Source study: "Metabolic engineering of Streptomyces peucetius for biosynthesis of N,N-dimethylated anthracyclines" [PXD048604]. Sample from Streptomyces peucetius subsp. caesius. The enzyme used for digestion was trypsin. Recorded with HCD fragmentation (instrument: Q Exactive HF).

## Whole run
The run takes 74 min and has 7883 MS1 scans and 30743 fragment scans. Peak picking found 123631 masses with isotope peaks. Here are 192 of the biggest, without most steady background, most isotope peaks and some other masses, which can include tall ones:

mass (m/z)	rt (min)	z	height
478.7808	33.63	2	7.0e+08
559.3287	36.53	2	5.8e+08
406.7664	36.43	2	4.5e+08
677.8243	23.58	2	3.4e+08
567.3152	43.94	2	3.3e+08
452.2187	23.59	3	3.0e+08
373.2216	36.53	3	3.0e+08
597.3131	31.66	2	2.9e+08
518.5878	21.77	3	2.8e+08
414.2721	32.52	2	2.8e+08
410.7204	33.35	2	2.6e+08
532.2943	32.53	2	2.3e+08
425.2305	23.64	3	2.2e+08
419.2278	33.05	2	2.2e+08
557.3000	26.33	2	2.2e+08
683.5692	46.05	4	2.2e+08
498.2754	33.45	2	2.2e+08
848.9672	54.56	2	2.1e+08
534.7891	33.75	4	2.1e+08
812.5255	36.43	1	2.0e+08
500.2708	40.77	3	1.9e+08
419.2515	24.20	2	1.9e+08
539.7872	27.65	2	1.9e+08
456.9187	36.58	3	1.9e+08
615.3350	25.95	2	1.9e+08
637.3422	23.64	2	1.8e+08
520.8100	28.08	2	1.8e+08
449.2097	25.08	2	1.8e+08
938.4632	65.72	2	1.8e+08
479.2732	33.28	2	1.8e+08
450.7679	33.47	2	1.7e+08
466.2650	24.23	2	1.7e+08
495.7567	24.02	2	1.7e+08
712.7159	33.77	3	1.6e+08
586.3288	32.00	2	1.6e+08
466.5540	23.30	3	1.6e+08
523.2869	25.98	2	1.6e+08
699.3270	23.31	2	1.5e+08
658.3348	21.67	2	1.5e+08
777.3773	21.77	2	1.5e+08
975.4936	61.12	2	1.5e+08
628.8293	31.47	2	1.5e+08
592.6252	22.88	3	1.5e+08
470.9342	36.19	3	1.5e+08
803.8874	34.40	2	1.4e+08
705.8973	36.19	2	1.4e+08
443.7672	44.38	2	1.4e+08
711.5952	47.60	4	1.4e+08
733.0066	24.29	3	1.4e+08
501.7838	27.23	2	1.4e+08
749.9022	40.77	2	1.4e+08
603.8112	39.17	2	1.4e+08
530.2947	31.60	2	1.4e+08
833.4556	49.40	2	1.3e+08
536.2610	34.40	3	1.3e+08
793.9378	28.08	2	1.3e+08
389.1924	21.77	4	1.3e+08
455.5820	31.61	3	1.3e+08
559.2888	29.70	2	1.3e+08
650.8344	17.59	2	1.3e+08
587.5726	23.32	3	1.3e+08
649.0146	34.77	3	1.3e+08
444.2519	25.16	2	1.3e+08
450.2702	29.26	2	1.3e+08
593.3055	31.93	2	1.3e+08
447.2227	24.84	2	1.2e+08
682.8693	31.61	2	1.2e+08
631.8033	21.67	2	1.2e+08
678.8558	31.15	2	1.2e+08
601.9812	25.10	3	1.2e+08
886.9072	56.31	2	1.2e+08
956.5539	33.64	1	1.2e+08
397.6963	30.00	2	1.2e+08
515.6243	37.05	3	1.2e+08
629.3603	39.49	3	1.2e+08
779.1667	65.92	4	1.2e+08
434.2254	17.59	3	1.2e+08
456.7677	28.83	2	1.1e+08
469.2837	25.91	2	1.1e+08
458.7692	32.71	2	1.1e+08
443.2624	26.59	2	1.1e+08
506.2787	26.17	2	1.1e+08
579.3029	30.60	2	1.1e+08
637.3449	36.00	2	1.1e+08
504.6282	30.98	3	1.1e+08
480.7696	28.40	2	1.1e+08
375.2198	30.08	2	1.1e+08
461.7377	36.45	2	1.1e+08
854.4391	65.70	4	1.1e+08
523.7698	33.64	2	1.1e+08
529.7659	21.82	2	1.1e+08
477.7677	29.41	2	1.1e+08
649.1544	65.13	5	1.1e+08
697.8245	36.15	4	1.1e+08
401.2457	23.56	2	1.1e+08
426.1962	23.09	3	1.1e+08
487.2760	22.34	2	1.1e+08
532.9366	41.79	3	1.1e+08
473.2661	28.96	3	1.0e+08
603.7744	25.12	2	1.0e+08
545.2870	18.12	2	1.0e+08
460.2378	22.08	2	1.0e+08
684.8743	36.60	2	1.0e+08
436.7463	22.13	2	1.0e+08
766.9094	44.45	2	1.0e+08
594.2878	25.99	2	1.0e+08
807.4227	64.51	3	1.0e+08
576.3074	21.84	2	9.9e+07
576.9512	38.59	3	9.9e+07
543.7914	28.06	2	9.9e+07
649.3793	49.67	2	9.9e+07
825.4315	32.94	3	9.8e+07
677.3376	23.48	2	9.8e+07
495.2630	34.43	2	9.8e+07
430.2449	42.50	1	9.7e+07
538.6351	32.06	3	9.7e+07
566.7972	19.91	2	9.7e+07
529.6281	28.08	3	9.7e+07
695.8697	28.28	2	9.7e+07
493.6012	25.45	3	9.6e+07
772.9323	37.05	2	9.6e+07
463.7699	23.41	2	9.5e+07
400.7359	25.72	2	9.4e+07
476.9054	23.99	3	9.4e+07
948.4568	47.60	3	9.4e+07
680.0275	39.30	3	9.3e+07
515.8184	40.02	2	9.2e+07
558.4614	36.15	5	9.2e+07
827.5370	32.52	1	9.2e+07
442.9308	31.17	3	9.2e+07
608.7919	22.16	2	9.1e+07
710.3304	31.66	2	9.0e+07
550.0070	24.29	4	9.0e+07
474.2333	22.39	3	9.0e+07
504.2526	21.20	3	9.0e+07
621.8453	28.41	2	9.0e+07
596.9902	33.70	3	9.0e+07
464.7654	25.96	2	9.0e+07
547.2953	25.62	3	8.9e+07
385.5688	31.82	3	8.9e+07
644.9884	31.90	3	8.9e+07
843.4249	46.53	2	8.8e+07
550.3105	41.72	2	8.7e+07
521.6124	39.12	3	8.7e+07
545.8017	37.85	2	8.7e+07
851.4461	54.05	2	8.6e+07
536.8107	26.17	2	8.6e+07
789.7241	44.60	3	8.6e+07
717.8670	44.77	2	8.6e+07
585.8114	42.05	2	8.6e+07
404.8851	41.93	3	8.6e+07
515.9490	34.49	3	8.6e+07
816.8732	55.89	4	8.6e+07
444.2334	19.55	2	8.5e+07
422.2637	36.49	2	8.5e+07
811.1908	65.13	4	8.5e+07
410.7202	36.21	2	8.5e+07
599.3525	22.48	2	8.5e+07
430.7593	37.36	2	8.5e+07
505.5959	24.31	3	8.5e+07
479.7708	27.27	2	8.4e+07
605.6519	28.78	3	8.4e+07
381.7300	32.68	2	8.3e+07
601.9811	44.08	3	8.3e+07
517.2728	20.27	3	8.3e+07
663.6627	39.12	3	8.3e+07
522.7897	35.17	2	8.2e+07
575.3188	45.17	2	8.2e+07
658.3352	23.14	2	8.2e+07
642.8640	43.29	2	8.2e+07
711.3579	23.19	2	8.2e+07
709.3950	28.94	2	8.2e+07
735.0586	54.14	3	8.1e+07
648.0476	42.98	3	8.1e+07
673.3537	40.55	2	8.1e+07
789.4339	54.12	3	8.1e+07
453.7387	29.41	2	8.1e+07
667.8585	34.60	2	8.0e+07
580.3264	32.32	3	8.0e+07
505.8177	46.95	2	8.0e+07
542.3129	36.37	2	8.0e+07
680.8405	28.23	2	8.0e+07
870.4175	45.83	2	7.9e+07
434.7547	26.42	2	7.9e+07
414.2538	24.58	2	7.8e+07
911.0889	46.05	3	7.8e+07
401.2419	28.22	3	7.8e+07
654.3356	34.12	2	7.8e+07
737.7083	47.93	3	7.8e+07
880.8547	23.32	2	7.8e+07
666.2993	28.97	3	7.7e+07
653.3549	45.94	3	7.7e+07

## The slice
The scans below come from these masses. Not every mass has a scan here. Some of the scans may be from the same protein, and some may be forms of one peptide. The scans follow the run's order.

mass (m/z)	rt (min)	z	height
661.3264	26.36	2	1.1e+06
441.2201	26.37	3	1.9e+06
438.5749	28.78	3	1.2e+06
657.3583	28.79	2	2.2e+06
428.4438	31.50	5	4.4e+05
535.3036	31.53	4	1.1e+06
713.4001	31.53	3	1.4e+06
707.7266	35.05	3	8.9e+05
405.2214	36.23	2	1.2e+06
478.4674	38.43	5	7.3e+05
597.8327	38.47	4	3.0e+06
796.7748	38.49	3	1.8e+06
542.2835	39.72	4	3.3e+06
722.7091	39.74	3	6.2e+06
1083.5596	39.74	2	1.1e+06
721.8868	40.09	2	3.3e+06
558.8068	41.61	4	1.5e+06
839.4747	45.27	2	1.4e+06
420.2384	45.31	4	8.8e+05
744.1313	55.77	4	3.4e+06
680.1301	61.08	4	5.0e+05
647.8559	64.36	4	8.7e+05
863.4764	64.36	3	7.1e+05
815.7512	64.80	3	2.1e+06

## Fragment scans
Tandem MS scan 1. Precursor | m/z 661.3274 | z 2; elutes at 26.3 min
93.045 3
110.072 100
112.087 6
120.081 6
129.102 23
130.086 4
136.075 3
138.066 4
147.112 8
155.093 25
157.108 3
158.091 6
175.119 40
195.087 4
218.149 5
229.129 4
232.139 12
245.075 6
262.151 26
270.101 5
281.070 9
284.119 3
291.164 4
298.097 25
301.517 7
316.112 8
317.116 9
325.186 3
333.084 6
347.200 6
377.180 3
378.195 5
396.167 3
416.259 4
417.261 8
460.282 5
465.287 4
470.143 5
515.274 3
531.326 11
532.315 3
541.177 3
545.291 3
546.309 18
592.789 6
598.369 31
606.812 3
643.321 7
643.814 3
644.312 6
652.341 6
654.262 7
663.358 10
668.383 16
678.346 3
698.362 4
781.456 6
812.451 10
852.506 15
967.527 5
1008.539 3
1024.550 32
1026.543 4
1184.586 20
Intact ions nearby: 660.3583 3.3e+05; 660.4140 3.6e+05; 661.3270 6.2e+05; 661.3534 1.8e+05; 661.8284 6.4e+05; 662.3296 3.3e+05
Best candidate: HC(cam)GDALHAITAR, probability 0.99
Peak assignments: y(1) (175.119), y(3) (347.200), y(4) (460.282), y(5) (531.326), y(6) (668.383), y(7) (781.456), y(8) (852.506), y(9) (967.527), y(10) (1024.550), y(11) (1184.586), y(11)++ (592.789), b(2) (298.097), b(4) (470.143), b(5) (541.177), b(6) (654.262), b(7)++ (396.167), y(1)-H2O (157.108), y(1)-NH3 (158.091), y(2)-NH3 (229.129), a(2) (270.101), C(cam)GD internal (333.084), imm. H (110.072), imm. R-NH3 (112.087)

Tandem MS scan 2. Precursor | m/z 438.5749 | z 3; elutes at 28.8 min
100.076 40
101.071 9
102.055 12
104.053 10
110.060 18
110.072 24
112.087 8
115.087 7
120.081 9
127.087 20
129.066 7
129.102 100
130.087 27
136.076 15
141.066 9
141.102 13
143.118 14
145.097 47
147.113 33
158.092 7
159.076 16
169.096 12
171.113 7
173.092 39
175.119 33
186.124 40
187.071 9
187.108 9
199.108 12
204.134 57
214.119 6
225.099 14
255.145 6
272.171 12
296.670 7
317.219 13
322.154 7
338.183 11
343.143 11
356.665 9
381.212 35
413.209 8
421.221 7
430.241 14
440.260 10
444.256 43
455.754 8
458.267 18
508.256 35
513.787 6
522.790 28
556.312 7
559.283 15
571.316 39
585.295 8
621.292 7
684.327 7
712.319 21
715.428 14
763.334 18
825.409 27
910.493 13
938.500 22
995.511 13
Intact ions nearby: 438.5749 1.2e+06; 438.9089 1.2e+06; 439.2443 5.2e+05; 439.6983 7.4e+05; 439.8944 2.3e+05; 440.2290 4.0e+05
Best candidate: ATPEERAELLGK, probability 0.99
Peak assignments: y(1) (147.113), y(2) (204.134), y(3) (317.219), y(8)++ (458.267), y(9)++ (522.790), y(10)++ (571.316), y(10)+++ (381.212), b(2) (173.092), b(6) (684.327), y(1)-H2O (129.102), y(1)-NH3 (130.087), y(2)-H2O (186.124), y(2)-NH3 (187.108), y(9)-H2O++ (513.787), a(2) (145.097), imm. E (102.055), imm. R-NH3 (112.087)

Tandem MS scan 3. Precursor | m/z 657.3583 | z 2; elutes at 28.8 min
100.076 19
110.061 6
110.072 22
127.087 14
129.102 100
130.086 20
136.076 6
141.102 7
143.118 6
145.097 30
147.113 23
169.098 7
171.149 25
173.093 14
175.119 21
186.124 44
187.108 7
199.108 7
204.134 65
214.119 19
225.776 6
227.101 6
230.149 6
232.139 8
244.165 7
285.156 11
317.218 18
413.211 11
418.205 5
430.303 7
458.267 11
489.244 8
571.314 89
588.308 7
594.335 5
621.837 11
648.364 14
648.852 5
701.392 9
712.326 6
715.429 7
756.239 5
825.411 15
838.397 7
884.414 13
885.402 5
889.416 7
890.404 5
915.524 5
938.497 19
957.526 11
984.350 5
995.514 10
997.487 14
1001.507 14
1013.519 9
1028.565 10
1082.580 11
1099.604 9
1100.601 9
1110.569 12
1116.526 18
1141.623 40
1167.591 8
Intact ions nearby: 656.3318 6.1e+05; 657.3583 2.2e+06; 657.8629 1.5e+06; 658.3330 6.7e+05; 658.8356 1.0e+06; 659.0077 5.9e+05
Same neutral mass as scan 2, in a different charge state and at about the same time. Shared peaks include scan 2's b(2), y(1), y(2), y(3), y(8)++ and y(10)++.
Best candidate: ATPEERAELLGK, probability 0.99
Peak assignments: y(1) (147.113), y(2) (204.134), y(3) (317.218), y(4) (430.303), y(8) (915.524), y(8)++ (458.267), y(10) (1141.623), y(10)++ (571.314), y(11)++ (621.837), b(2) (173.093), b(8) (884.414), b(9) (997.487), b(10) (1110.569), b(11) (1167.591), y(1)-H2O (129.102), y(1)-NH3 (130.086), y(2)-H2O (186.124), y(2)-NH3 (187.108), a(2) (145.097), a(10) (1082.580), precursor-NH3++ (648.852), TP internal (199.108), PE internal (227.101), PEERAE internal (712.326)

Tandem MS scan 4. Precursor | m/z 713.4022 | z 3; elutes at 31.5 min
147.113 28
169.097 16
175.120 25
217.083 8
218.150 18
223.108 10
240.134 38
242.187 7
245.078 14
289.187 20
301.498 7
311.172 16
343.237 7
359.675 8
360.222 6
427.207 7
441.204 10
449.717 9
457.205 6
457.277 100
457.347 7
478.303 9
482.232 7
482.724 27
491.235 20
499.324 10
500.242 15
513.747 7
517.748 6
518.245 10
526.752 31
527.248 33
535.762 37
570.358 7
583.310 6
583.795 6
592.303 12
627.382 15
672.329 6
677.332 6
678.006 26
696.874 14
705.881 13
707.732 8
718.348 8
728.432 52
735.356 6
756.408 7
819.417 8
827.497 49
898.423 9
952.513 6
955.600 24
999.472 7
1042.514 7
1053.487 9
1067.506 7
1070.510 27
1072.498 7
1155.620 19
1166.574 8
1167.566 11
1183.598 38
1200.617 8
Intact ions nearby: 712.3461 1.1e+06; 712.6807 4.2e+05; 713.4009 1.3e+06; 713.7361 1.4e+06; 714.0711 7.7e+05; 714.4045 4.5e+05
Best candidate: QGHRQQYTAIKVTGIPAAAK, probability 0.99
Peak assignments: y(1) (147.113), y(2) (218.150), y(3) (289.187), y(4) (360.222), y(5) (457.277), y(6) (570.358), y(7) (627.382), y(8) (728.432), y(9) (827.497), y(10) (955.600), y(10)++ (478.303), b(6) (735.356), b(7) (898.423), b(7)++ (449.717), b(8) (999.472), b(8)++ (500.242), b(9) (1070.510), b(9)++ (535.762), b(10) (1183.598), b(10)++ (592.303), b(12)++ (705.881), b(13)++ (756.408), b(6)-NH3 (718.348), b(6)-NH3++ (359.675), b(7)-NH3++ (441.204), b(8)-H2O++ (491.235), b(9)-NH3 (1053.487), b(9)-H2O++ (526.752), b(9)-NH3++ (527.248), b(10)-NH3 (1166.574), b(10)-NH3++ (583.795), b(12)-H2O++ (696.874), b(18)-NH3++ (952.513), a(9) (1042.514), precursor-NH3+++ (707.732), PA internal (169.097), PAA internal (240.134), IK internal (242.187), PAAA internal (311.172)

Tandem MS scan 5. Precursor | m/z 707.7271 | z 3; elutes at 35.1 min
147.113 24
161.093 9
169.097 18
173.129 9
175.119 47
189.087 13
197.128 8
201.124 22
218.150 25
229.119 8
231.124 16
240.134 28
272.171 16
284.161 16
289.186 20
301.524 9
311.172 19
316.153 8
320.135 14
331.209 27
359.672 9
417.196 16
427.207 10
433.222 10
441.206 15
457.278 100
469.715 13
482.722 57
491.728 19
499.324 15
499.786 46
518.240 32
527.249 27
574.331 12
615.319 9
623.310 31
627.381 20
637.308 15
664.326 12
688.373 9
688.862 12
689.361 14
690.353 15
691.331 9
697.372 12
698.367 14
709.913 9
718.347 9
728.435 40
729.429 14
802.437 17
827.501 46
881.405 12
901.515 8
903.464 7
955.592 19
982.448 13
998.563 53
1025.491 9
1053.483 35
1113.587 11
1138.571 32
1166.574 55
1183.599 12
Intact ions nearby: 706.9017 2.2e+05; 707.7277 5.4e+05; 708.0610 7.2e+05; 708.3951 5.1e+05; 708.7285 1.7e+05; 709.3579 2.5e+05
Compared with scan 4, the neutral mass is about 17.03 Da lighter. The peaks in common include that scan's y(1), y(2), y(3), y(5), y(7), y(8), y(9) and y(10). Shifted by that mass, divided by the ion's charge: that scan's b(6) to 718.347, b(7) to 881.405, b(7)++ to 441.206, b(8) to 982.448, b(8)++ to 491.728.
Best candidate: (pyro)-QGHRQQYTAIKVTGIPAAAK, probability 0.99
Peak assignments: y(1) (147.113), y(2) (218.150), y(3) (289.186), y(5) (457.278), y(7) (627.381), y(8) (728.435), y(9) (827.501), y(10) (955.592), b(6) (718.347), b(6)++ (359.672), b(7) (881.405), b(7)++ (441.206), b(8) (982.448), b(8)++ (491.728), b(9) (1053.483), b(9)++ (527.249), b(10) (1166.574), b(12)++ (697.372), y(2)-NH3 (201.124), b(8)-H2O++ (482.722), b(9)-H2O++ (518.240), b(12)-H2O++ (688.373), b(12)-NH3++ (688.862), a(9) (1025.491), a(10) (1138.571), PA internal (169.097), PAA internal (240.134), PAAA internal (311.172), b(12)-NH3++ iso1 (689.361)

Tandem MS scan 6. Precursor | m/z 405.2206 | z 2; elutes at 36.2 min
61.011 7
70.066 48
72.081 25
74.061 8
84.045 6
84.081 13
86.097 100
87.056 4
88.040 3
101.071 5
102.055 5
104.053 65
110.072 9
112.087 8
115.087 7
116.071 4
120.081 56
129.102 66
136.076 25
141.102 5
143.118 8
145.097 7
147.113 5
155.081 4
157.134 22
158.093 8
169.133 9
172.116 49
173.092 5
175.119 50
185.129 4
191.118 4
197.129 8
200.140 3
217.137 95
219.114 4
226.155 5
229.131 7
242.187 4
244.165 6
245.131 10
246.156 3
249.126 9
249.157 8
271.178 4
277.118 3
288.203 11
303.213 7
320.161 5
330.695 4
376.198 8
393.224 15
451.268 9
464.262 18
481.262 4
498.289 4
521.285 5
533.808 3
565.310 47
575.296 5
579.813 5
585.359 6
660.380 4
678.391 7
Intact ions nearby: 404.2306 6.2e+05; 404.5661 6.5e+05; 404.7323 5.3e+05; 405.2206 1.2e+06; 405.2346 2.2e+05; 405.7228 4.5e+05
Best candidate: MLTAFAR, probability 0.99
From: Protein translocase subunit SecY (secY, A0ABY6ILH3)
Peak assignments: y(1) (175.119), y(2) (246.156), y(3) (393.224), y(4) (464.262), y(5) (565.310), y(6) (678.391), b(2) (245.131), y(1)-NH3 (158.093), y(2)-NH3 (229.131), y(3)-NH3 (376.198), y(6)-H2O (660.380), y(6)-H2O++ (330.695), a(2) (217.137), TA-CO internal (145.097), TA-H2O internal (155.081), TA internal (173.092), AF-CO internal (191.118), AF internal (219.114), TAF internal (320.161), imm. T (74.061), imm. L/I (86.097), imm. M (104.053), imm. R-NH3 (112.087), imm. F (120.081)

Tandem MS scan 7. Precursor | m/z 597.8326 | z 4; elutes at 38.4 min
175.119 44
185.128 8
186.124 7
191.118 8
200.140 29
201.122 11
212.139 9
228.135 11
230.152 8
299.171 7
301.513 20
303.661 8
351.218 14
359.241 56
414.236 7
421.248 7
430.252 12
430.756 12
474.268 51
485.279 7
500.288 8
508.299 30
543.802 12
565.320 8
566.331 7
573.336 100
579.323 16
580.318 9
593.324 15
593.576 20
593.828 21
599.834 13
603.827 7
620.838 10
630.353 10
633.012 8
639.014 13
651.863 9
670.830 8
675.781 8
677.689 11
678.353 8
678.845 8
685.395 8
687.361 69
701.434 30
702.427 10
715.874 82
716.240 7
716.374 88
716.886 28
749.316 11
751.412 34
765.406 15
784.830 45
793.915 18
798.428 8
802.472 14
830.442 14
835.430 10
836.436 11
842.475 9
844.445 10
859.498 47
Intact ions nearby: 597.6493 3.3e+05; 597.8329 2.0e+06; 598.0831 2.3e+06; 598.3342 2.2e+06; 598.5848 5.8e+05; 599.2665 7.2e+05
Best candidate: RYERPLLASATDGVGTKVDIAR, probability 0.99
From: Phosphoribosylformylglycinamidine cyclo-ligase (purM, A0ABY6I8B9)
Peak assignments: y(1) (175.119), y(3) (359.241), y(4) (474.268), y(5) (573.336), y(6) (701.434), y(6)++ (351.218), y(7) (802.472), y(8) (859.498), y(8)++ (430.252), y(10)++ (508.299), y(13)++ (651.863), b(8)++ (500.288), b(9)++ (543.802), b(10)++ (579.323), b(12)++ (687.361), b(13)++ (715.874), b(14)++ (765.406), b(15)++ (793.915), b(16)++ (844.445), b(18)+++ (639.014), y(8)-NH3 (842.475), y(8)-H2O++ (421.248), b(6)-NH3 (798.428), b(11)-H2O++ (620.838), b(12)-H2O++ (678.353), b(12)-NH3++ (678.845), b(16)-H2O++ (835.430), precursor-H2O++++ (593.324), precursor-NH3++++ (593.576), LA internal (185.128), TK-H2O internal (212.139), TK internal (230.152), y(8)++ iso1 (430.756), precursor-NH3++++ iso1 (593.828), b(13)++ iso1 (716.374)

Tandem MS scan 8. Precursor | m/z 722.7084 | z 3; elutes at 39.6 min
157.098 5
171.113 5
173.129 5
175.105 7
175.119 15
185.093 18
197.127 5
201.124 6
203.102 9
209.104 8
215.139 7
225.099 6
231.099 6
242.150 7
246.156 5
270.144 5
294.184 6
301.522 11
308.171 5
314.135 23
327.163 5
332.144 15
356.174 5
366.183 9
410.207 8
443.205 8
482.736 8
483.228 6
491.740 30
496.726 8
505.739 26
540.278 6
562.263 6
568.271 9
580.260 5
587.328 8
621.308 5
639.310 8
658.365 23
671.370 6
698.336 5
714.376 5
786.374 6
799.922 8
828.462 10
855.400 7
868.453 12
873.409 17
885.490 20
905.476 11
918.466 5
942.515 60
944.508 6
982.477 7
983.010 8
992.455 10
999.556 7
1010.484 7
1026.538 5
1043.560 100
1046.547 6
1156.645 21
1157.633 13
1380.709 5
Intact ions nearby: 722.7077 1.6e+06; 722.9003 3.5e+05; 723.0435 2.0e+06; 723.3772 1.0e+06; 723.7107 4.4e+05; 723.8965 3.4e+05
Best candidate: TTEVHAFSHITGGGLANNLAR, probability 0.99
From: Phosphoribosylformylglycinamidine cyclo-ligase (purM, A0ABY6I8B9)
Peak assignments: y(1) (175.119), y(2) (246.156), y(5) (587.328), y(6) (658.365), y(8) (828.462), y(9) (885.490), y(10) (942.515), y(11) (1043.560), y(12) (1156.645), y(16)++ (799.922), y(17)++ (868.453), b(2) (203.102), b(3) (332.144), b(5) (568.271), b(6) (639.310), b(7) (786.374), b(8) (873.409), b(9)++ (505.739), b(14)++ (698.336), y(11)-NH3 (1026.538), b(2)-H2O (185.093), b(3)-H2O (314.135), b(6)-H2O (621.308), b(8)-H2O (855.400), b(9)-H2O (992.455), b(9)-H2O++ (496.726), a(2) (175.105), a(5) (540.278), GL internal (171.113), IT-H2O internal (197.127), HA internal (209.104), IT internal (215.139), SH internal (225.099), TE internal (231.099), GLA internal (242.150), VHA internal (308.171), HAF internal (356.174), HAFS internal (443.205)

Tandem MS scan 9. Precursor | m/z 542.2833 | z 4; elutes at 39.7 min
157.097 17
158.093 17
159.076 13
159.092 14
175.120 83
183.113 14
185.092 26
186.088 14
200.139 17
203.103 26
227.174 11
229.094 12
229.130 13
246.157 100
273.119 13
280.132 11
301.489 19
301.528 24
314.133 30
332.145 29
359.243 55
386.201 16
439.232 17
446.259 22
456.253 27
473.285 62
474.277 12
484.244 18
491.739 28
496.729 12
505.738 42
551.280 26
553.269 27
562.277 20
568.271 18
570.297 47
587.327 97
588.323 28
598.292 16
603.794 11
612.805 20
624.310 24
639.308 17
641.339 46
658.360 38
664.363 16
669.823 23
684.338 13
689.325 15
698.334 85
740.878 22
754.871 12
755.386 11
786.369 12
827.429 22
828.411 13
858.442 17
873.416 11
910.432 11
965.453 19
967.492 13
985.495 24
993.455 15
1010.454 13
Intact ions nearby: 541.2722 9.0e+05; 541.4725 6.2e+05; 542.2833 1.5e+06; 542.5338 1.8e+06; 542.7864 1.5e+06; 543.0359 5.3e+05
The same neutral mass as scan 8, in a different charge state and at about the same time. Recurring here: scan 8's b(7), b(8), b(9)++, b(14)++, y(1), y(2), y(5) and y(6).
Best candidate: TTEVHAFSHITGGGLANNLAR, probability 0.99
From: Phosphoribosylformylglycinamidine cyclo-ligase (purM, A0ABY6I8B9)
Peak assignments: y(1) (175.120), y(2) (246.157), y(3) (359.243), y(4) (473.285), y(5) (587.327), y(6) (658.360), b(2) (203.103), b(3) (332.145), b(5) (568.271), b(6) (639.308), b(7) (786.369), b(8) (873.416), b(9) (1010.454), b(9)++ (505.738), b(10)++ (562.277), b(11)++ (612.805), b(13)++ (669.823), b(14)++ (698.334), b(15)++ (754.871), y(1)-NH3 (158.093), y(2)-NH3 (229.130), y(4)-NH3 (456.253), y(5)-NH3 (570.297), y(6)-NH3 (641.339), y(15)-H2O++ (755.386), b(2)-H2O (185.092), b(3)-H2O (314.133), b(9)-H2O++ (496.729), b(10)-H2O++ (553.269), b(11)-H2O++ (603.794), b(14)-H2O++ (689.325), TG internal (159.076), AN internal (186.088), NN internal (229.094), TGGG internal (273.119), SHIT internal (439.232)

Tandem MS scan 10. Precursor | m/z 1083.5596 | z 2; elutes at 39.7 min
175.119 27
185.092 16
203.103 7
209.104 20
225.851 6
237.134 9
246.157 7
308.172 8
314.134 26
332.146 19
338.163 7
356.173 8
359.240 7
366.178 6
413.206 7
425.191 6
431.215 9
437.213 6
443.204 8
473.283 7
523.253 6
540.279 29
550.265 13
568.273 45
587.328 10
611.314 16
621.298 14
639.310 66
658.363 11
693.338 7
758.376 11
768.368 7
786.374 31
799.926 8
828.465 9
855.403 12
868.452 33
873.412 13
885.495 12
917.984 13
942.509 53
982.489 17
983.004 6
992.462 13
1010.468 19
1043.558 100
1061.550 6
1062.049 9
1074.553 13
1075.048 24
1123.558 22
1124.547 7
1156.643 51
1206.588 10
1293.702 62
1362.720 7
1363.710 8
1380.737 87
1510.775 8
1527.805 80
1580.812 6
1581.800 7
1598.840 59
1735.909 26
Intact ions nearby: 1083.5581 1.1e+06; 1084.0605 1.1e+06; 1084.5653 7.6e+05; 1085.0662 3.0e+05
The same neutral mass as scan 9, at another charge and at about the same time. Recurring here: scan 9's b(8), b(9), y(1), y(2), y(3), y(4), y(5) and y(6).
Best candidate: TTEVHAFSHITGGGLANNLAR, probability 0.99
From: Phosphoribosylformylglycinamidine cyclo-ligase (purM, A0ABY6I8B9)
Peak assignments: y(1) (175.119), y(2) (246.157), y(3) (359.240), y(4) (473.283), y(5) (587.328), y(6) (658.363), y(8) (828.465), y(9) (885.495), y(10) (942.509), y(11) (1043.558), y(12) (1156.643), y(13) (1293.702), y(14) (1380.737), y(15) (1527.805), y(16) (1598.840), y(16)++ (799.926), y(17) (1735.909), y(17)++ (868.452), y(18)++ (917.984), b(2) (203.103), b(3) (332.146), b(4) (431.215), b(5) (568.273), b(6) (639.310), b(7) (786.374), b(8) (873.412), b(9) (1010.468), b(10) (1123.558), y(14)-H2O (1362.720), y(14)-NH3 (1363.710), y(15)-NH3 (1510.775), y(16)-H2O (1580.812), y(16)-NH3 (1581.800), b(2)-H2O (185.092), b(3)-H2O (314.134), b(4)-H2O (413.206), b(5)-H2O (550.265), b(6)-H2O (621.298), b(7)-H2O (768.368), b(8)-H2O (855.403), b(9)-H2O (992.462), b(11)-H2O (1206.588), a(5) (540.279), a(6) (611.314), precursor-H2O++ (1074.553), precursor-NH3++ (1075.048), HA internal (209.104), VH internal (237.134), VHA internal (308.172), HAF internal (356.173), EVH internal (366.178), EVHA internal (437.213), HAFS internal (443.204)

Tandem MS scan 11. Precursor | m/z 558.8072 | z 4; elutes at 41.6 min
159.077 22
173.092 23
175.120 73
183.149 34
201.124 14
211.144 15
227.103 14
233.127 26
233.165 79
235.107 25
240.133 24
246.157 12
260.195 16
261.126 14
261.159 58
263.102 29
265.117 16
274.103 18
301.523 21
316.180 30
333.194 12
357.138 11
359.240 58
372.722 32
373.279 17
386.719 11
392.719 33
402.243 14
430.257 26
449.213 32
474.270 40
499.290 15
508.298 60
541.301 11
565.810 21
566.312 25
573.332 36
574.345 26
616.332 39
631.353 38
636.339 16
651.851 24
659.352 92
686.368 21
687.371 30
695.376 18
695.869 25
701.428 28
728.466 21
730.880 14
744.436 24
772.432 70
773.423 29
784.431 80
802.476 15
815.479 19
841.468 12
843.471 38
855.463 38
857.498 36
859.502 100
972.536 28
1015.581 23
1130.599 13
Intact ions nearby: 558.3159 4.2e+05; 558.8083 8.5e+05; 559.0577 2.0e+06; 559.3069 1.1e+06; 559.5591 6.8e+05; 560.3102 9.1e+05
Against scan 7, the neutral mass is about 156.10 Da lighter. The peaks in common include that scan's y(4), y(5), y(6), y(7), y(8), y(8)++, y(10)++ and y(13)++.
Best candidate: YERPLLASATDGVGTKVDIAR, probability 0.99
From: Phosphoribosylformylglycinamidine cyclo-ligase (purM, A0ABY6I8B9)
Peak assignments: y(1) (175.120), y(2) (246.157), y(3) (359.240), y(4) (474.270), y(5) (573.332), y(6) (701.428), y(7) (802.476), y(8) (859.502), y(8)++ (430.257), y(10) (1015.581), y(10)++ (508.298), y(11) (1130.599), y(11)++ (565.810), y(12)++ (616.332), y(13)++ (651.851), y(14)++ (695.376), y(15)++ (730.880), b(3) (449.213), b(5) (659.352), b(6) (772.432), b(6)++ (386.719), b(7) (843.471), y(10)-H2O++ (499.290), y(14)-H2O++ (686.368), a(2) (265.117), a(5) (631.353), a(6) (744.436), a(7) (815.479), AS internal (159.077), AT internal (173.092), PL-CO internal (183.149), PL internal (211.144), TDG internal (274.103), y(11)++ iso1 (566.312)

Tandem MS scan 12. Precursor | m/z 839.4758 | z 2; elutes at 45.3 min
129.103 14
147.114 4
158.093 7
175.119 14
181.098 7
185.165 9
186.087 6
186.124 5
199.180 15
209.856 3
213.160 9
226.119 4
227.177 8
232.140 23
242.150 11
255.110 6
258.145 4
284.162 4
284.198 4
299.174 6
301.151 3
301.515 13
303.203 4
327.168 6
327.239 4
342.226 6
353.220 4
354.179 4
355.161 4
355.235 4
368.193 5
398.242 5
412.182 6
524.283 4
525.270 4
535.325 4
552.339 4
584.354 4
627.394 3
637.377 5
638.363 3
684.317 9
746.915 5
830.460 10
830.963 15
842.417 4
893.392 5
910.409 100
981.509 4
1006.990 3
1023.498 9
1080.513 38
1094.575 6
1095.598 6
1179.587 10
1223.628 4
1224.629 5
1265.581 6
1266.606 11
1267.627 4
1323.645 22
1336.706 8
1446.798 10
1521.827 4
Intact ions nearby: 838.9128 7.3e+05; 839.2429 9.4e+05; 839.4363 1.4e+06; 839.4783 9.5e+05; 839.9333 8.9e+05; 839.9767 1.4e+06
Best candidate: GKRLEILSSFVSEGR, probability 0.90
Peak assignments: y(1) (175.119), y(2) (232.140), y(9) (981.509), y(11) (1223.628), y(12) (1336.706), y(13)++ (746.915), b(2) (186.124), b(3) (342.226), b(5) (584.354), b(13) (1446.798), y(1)-NH3 (158.093), precursor-H2O++ (830.460), precursor-NH3++ (830.963), y(11) iso1 (1224.629)
Apparently also in the isolation window: ILQGSVGIPETGGMYR (2+, m/z 839.44): b(2) (227.177), b(3) (355.235), y(6) (684.317), y(8) (910.409), y(9) (1023.498), y(10) (1080.513), y(11) (1179.587), y(13) (1323.645)

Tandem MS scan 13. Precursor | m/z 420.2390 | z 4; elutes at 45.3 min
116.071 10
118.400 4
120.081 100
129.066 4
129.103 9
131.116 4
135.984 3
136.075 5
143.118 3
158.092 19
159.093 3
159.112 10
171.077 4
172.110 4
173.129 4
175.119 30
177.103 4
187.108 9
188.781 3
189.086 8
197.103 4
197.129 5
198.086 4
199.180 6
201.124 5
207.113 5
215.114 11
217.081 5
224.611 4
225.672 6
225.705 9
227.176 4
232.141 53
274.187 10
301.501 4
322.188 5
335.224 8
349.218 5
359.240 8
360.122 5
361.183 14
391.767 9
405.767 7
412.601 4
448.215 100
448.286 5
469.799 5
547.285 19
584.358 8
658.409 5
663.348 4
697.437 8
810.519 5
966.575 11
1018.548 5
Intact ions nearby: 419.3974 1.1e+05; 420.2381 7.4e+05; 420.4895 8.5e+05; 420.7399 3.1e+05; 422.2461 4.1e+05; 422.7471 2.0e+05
The same neutral mass as scan 12, at another charge and at about the same time. Recurring here: that scan's b(5), y(1) and y(2).
Best candidate: GKRLEILSSFVSEGR, probability 0.99
Peak assignments: y(1) (175.119), y(2) (232.141), y(3) (361.183), y(4) (448.215), y(4)++ (224.611), y(5) (547.285), b(5) (584.358), b(6) (697.437), b(6)++ (349.218), b(7) (810.519), b(7)++ (405.767), y(1)-NH3 (158.092), y(2)-NH3 (215.114), b(9)-H2O (966.575), VS-CO internal (159.112), LS-CO internal (173.129), VS internal (187.108), SE-CO internal (189.086), IL-CO internal (199.180), LS internal (201.124), SE internal (217.081), IL internal (227.176), imm. F (120.081)

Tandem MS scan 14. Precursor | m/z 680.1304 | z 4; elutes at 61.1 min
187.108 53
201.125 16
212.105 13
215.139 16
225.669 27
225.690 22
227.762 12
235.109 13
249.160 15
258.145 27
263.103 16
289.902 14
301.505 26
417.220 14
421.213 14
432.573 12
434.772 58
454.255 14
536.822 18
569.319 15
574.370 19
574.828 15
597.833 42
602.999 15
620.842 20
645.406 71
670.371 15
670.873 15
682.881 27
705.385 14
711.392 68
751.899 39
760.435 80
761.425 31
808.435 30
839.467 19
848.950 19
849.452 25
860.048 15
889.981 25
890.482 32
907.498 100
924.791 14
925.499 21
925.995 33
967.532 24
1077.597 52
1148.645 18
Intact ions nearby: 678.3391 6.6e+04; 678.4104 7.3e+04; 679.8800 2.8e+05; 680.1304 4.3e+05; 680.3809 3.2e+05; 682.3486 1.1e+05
Best candidate: KTQRPEVAGLGGLGGFAGLFDASALKR isolated at M+1, probability 0.99
From: Phosphoribosylformylglycinamidine cyclo-ligase (purM, A0ABY6I8B9)
Peak assignments: y(5) (574.370), y(6) (645.406), y(7) (760.435), y(8) (907.498), y(8)++ (454.255), y(10) (1077.597), y(11) (1148.645), y(11)++ (574.828), y(12)+++ (432.573), y(14)++ (705.385), y(19)+++ (602.999), b(7) (839.467), b(9) (967.532), b(11)++ (569.319), b(12)++ (597.833), b(14)++ (682.881), b(15)++ (711.392), b(18)++ (848.950), y(8)-NH3 (890.482), FD-CO internal (235.109), FD internal (263.103), b(18)++ iso1 (849.452)

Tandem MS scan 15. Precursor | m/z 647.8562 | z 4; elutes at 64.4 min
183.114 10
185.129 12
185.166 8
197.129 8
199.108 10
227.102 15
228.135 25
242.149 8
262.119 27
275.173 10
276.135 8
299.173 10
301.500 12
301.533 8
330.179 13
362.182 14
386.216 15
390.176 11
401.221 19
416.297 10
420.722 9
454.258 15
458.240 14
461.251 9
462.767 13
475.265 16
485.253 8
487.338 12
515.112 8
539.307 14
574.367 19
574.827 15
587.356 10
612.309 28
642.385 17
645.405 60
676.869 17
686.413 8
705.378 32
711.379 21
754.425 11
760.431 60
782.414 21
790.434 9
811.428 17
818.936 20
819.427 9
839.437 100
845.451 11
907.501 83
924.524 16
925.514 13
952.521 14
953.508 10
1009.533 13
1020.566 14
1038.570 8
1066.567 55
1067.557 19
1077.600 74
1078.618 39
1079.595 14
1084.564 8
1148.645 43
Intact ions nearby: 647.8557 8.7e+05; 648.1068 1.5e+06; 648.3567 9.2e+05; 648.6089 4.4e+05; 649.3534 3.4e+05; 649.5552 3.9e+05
Best candidate: TQRPEVAGLGGLGGFAGLFDASALKR, probability 0.99
From: Phosphoribosylformylglycinamidine cyclo-ligase (purM, A0ABY6I8B9)
Peak assignments: y(3) (416.297), y(4) (487.338), y(5) (574.367), y(6) (645.405), y(7) (760.431), y(8) (907.501), y(8)++ (454.258), y(10) (1077.600), y(10)++ (539.307), y(11) (1148.645), y(11)++ (574.827), y(13)++ (676.869), y(14)++ (705.378), y(16)++ (790.434), y(17)++ (818.936), b(3) (386.216), b(5) (612.309), b(6) (711.379), b(7) (782.414), b(8) (839.437), b(9) (952.521), b(10) (1009.533), b(11) (1066.567), a(7) (754.425), a(9) (924.524), a(11) (1038.570), AL internal (185.129), PE-CO internal (199.108), PE internal (227.102), VAG internal (228.135), AGL internal (242.149), GGF internal (262.119), GFA internal (276.135), AGLG internal (299.173)

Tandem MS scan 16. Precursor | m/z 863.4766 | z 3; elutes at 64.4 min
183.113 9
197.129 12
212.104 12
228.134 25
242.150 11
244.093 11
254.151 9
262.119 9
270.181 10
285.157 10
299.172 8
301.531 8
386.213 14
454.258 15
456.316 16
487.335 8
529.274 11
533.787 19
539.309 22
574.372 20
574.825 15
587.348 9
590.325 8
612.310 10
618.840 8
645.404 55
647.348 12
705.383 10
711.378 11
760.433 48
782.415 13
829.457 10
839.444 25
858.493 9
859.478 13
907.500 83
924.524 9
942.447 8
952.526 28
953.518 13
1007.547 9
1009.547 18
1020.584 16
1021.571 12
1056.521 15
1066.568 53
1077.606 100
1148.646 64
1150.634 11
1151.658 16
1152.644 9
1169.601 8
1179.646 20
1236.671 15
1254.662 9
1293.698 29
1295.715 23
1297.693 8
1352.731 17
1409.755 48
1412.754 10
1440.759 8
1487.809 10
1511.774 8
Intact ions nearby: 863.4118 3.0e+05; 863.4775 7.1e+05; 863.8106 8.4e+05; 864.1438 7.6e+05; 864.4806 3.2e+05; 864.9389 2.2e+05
Same neutral mass as scan 15, at another charge and at about the same time. The peaks in common include scan 15's y(7), y(8), y(8)++, y(10), y(10)++, y(11), y(11)++ and y(14)++.
Best candidate: TQRPEVAGLGGLGGFAGLFDASALKR, probability 0.99
From: Phosphoribosylformylglycinamidine cyclo-ligase (purM, A0ABY6I8B9)
Peak assignments: y(4) (487.335), y(5) (574.372), y(6) (645.404), y(7) (760.433), y(8) (907.500), y(8)++ (454.258), y(9) (1020.584), y(10) (1077.606), y(10)++ (539.309), y(11) (1148.646), y(11)++ (574.825), y(12) (1295.715), y(13) (1352.731), y(14) (1409.755), y(14)++ (705.383), b(3) (386.213), b(5) (612.310), b(6) (711.378), b(7) (782.415), b(8) (839.444), b(9) (952.526), b(10) (1009.547), b(11) (1066.568), b(11)++ (533.787), b(12) (1179.646), b(12)++ (590.325), b(13) (1236.671), b(13)++ (618.840), b(14) (1293.698), b(14)++ (647.348), b(15) (1440.759), b(2)-H2O (212.104), a(9) (924.524), a(12) (1151.658), VAG internal (228.134), AGL internal (242.150), GGF internal (262.119), GLGG internal (285.157), AGLG internal (299.172)

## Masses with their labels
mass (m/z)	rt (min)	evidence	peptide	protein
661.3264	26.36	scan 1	HC(cam)GDALHAITAR	-
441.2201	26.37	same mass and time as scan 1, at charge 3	HC(cam)GDALHAITAR	-
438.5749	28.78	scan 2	ATPEERAELLGK	-
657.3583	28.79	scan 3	ATPEERAELLGK	-
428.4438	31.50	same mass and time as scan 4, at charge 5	QGHRQQYTAIKVTGIPAAAK	-
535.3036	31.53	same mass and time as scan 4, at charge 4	QGHRQQYTAIKVTGIPAAAK	-
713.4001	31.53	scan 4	QGHRQQYTAIKVTGIPAAAK	-
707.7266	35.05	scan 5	(pyro)-QGHRQQYTAIKVTGIPAAAK	-
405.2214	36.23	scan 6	MLTAFAR	secY
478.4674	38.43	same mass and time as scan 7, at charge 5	RYERPLLASATDGVGTKVDIAR	purM
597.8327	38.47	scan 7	RYERPLLASATDGVGTKVDIAR	purM
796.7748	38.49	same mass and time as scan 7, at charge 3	RYERPLLASATDGVGTKVDIAR	purM
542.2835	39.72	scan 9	TTEVHAFSHITGGGLANNLAR	purM
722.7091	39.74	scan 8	TTEVHAFSHITGGGLANNLAR	purM
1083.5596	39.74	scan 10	TTEVHAFSHITGGGLANNLAR	purM
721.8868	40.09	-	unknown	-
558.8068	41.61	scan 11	YERPLLASATDGVGTKVDIAR	purM
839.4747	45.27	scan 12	GKRLEILSSFVSEGR	-
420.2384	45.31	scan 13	GKRLEILSSFVSEGR	-
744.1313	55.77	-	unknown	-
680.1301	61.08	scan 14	KTQRPEVAGLGGLGGFAGLFDASALKR isolated at M+1	purM
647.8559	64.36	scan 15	TQRPEVAGLGGLGGFAGLFDASALKR	purM
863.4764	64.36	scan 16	TQRPEVAGLGGLGGFAGLFDASALKR	purM
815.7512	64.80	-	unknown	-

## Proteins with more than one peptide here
- Scans 7, 8, 9, 10, 11, 14, 15 and 16: 5 peptides of Phosphoribosylformylglycinamidine cyclo-ligase (purM, A0ABY6I8B9). These scans cover residues 41-88 and 254-274 of its 367 residues.